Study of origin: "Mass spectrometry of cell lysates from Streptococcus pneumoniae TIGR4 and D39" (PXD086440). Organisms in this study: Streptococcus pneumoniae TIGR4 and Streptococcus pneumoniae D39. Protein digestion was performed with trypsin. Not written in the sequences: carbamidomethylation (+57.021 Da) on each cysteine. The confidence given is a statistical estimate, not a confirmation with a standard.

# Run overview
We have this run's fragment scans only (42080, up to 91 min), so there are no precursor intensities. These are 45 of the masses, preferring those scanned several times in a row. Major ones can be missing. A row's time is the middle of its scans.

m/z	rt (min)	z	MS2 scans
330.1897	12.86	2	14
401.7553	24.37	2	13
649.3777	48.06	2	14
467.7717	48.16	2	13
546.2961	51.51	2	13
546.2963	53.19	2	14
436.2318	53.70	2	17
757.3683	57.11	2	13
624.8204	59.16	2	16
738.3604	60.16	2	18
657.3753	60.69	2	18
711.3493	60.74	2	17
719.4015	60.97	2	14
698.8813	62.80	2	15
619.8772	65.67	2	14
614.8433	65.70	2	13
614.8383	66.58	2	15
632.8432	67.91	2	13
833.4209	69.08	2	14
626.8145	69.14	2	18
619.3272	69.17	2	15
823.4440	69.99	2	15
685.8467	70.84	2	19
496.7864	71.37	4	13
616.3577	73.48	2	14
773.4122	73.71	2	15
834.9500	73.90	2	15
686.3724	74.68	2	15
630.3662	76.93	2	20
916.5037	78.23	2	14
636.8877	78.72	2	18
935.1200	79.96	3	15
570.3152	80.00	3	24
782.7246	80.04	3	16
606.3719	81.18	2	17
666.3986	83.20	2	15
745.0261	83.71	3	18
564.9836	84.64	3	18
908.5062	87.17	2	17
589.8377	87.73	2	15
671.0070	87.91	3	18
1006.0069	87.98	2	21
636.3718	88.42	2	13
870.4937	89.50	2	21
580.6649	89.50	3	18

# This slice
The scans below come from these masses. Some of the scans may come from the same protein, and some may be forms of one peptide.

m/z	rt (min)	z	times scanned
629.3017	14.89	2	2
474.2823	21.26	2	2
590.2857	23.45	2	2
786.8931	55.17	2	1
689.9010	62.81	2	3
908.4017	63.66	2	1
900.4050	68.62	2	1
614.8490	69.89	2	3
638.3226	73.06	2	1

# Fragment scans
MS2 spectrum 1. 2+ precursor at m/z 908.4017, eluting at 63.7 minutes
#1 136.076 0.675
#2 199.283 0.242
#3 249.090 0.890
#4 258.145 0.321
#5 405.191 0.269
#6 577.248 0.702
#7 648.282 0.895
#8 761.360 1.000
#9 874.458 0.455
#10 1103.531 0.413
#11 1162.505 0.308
Rank 1: M[Oxidation]TYSDVNDILAGDEEK
Certainty: very likely, 90%
Protein: Ribonuclease R (rnr, A0A0H2ZNQ5)
Identified fragments:
mz,ion
761.360,y7
648.282,y6
249.090,b2
577.248,y5
136.076,immonium Y
874.458,y8
1103.531,y10
258.145,y2-H2O
405.191,y3

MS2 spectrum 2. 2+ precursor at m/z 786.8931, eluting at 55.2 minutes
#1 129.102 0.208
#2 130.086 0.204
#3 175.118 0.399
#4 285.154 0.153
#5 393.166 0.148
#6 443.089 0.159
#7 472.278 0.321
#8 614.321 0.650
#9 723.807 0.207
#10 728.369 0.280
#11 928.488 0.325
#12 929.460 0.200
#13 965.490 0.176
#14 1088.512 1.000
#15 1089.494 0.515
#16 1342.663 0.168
Rank 1: LSNGICSLNPQVDR
Certainty: very likely, 90%
Protein: Ribonuclease R (rnr, A0A0H2ZNQ5)
Identified fragments:
mz,ion
1088.512,y9
614.321,y5
175.118,y1
928.488,y8
728.369,y6
285.154,int(NGI)

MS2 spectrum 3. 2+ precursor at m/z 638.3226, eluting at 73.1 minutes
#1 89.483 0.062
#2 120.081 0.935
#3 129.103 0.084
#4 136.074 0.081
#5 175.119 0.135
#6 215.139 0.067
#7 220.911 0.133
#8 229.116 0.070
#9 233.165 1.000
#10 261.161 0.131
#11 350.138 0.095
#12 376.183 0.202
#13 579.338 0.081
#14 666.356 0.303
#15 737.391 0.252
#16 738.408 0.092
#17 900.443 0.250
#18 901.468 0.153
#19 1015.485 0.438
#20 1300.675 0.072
Rank 1: FIDYASSFGLR
Certainty: near certain, 99%
Protein: Ribonuclease R (rnr, A0A0H2ZNQ5)
Identified fragments:
mz,ion
233.165,a2
120.081,immonium F
1015.485,y9
666.356,y6
737.391,y7
900.443,y8
376.183,b3
175.119,y1
261.161,b2
136.074,immonium Y
229.116,int(ID)

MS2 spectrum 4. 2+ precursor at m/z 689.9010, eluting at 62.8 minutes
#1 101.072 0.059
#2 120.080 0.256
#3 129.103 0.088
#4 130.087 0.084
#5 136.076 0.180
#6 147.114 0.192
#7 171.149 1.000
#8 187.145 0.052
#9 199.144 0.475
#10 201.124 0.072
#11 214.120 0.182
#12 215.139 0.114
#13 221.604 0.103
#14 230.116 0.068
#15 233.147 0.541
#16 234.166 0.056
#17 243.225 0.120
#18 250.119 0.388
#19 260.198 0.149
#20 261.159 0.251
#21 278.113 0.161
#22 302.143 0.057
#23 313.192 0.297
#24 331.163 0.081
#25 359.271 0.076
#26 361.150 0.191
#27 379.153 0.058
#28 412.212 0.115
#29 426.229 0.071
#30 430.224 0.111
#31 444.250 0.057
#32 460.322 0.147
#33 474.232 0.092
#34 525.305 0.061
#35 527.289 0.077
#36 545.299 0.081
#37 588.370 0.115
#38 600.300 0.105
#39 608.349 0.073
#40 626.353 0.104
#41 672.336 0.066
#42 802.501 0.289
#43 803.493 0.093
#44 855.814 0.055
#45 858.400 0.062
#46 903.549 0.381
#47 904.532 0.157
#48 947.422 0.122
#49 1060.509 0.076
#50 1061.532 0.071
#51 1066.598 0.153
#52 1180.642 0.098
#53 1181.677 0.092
Rank 1: VVNYTITQTVIK
Certainty: near certain, 99%
Protein: Ribonuclease R (rnr, A0A0H2ZNQ5)
Identified fragments:
mz,ion
171.149,a2
199.144,b2
250.119,int(NY-CO)
903.549,y8
313.192,b3
802.501,y7
147.114,y1
214.120,int(VN)
136.076,immonium Y
278.113,int(NY)
1066.598,y9
260.198,y2
460.322,y4
588.370,y5
215.139,int(TI)
1180.642,y10
129.103,y1-H2O
130.087,y1-NH3
331.163,int(TQT)
359.271,y3
201.124,int(TV)
525.305,y9-NH3++
101.072,immonium Q
187.145,int(TI-CO)

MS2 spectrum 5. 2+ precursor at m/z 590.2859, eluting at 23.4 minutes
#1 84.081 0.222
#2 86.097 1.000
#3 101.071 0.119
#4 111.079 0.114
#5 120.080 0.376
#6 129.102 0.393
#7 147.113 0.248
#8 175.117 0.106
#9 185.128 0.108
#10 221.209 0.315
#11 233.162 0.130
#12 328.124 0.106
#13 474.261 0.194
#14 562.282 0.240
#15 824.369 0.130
Rank 1: GALNFDTNEAK
Certainty: very likely, 90%
Protein: Ribonuclease R (rnr, A0A0H2ZNQ5)
Identified fragments:
mz,ion
86.097,immonium L/I
129.102,y1-H2O
120.080,immonium F
147.113,y1
562.282,y5
84.081,immonium K-NH3
824.369,y7
101.071,a2
185.128,int(AL)

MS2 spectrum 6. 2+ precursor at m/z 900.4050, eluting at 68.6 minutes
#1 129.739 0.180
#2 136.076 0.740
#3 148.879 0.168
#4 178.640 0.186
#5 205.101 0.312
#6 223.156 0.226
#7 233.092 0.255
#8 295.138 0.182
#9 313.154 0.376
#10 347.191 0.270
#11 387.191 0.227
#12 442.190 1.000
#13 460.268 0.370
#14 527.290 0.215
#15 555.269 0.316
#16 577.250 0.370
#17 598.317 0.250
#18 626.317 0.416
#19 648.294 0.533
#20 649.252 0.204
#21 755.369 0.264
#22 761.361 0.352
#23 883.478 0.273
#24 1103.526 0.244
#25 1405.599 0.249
Relative to scan 1, this peptide measures about 15.99 Da lighter. The peaks in common include scan 1's y5, y6, y7 and y10. Moved by the same mass: that scan's b2 to 233.092.
Rank 1: MTYSDVNDILAGDEEK
Certainty: very likely, 90%
Protein: Ribonuclease R (rnr, A0A0H2ZNQ5)
Identified fragments:
mz,ion
136.076,immonium Y
648.294,y6
577.250,y5
761.361,y7
205.101,a2
233.092,b2
1103.526,y10
387.191,y3-H2O

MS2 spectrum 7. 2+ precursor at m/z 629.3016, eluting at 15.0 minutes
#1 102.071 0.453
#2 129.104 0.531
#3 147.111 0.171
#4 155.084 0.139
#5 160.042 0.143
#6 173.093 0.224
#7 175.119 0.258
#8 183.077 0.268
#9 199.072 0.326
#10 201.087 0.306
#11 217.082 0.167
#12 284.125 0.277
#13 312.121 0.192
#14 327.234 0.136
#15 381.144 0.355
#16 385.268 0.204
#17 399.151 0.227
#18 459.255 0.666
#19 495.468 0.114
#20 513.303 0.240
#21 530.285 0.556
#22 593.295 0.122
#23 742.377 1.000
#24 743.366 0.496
Rank 1: EAESVPDAPSQK
Certainty: very likely, 90%
Protein: Ribonuclease R (rnr, A0A0H2ZNQ5)
Identified fragments:
mz,ion
742.377,y7
459.255,y4
530.285,y5
129.104,y1-H2O
199.072,int(ES-H2O)
201.087,b2
284.125,int(PDA)
183.077,b2-H2O
399.151,b4-H2O
173.093,a2
312.121,b3-H2O
147.111,y1
217.082,int(ES)

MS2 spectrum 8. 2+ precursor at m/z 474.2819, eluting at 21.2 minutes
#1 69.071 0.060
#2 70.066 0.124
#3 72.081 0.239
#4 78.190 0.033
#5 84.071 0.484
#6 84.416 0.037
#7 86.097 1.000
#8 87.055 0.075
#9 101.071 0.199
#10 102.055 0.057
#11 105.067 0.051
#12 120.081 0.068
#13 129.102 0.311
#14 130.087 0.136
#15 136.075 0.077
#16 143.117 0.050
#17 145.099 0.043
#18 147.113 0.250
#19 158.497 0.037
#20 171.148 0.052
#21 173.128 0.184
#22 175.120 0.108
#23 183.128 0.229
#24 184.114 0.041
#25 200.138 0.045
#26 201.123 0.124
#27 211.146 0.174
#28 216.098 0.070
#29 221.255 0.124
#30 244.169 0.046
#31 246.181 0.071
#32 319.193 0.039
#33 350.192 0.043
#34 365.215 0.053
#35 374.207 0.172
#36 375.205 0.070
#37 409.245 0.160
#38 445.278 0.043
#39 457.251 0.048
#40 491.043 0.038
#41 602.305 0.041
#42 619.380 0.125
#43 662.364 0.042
Rank 1: ISQPIYVK
Certainty: very likely, 95%
Protein: Ribonuclease R (rnr, A0A0H2ZNQ5)
Identified fragments:
mz,ion
86.097,immonium L/I
129.102,y1-H2O
147.113,y1
72.081,immonium V
101.071,immonium Q
173.128,a2
211.146,int(PI)
374.207,int(PIY)
409.245,y3
130.087,y1-NH3
619.380,y5
70.066,immonium P
201.123,b2
136.075,immonium Y
246.181,y2
216.098,int(SQ)

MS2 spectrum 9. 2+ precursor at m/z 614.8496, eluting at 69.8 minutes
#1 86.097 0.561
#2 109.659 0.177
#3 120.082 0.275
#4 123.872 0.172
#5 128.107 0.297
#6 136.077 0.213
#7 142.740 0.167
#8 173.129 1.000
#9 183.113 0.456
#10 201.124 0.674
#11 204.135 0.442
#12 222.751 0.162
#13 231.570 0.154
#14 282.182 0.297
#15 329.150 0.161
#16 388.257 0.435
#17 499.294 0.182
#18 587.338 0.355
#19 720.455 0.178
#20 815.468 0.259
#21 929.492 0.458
Rank 1: VTVNDLAQALGK
Certainty: very likely, 90%
Protein: Ribonuclease R (rnr, A0A0H2ZNQ5)
Identified fragments:
mz,ion
173.129,a2
201.124,b2
86.097,immonium L/I
183.113,b2-H2O
204.135,y2
388.257,y4
282.182,b3-H2O
815.468,y8
499.294,y5-NH3

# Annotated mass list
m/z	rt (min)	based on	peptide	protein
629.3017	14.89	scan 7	EAESVPDAPSQK	rnr
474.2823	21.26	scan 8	ISQPIYVK	rnr
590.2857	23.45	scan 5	GALNFDTNEAK	rnr
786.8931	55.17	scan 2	LSNGICSLNPQVDR	rnr
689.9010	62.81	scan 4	VVNYTITQTVIK	rnr
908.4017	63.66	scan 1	M[Oxidation]TYSDVNDILAGDEEK	rnr
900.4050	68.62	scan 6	MTYSDVNDILAGDEEK	rnr
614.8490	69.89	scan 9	VTVNDLAQALGK	rnr
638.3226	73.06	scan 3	FIDYASSFGLR	rnr

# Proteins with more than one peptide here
- Scans 1, 2, 3, 4, 5, 6, 7, 8 and 9: 8 peptides of Ribonuclease R (rnr, A0A0H2ZNQ5). These scans cover residues 15-26, 162-169, 234-245, 327-340, 355-366, 371-386, 415-425 and 487-497 of its 784 residues.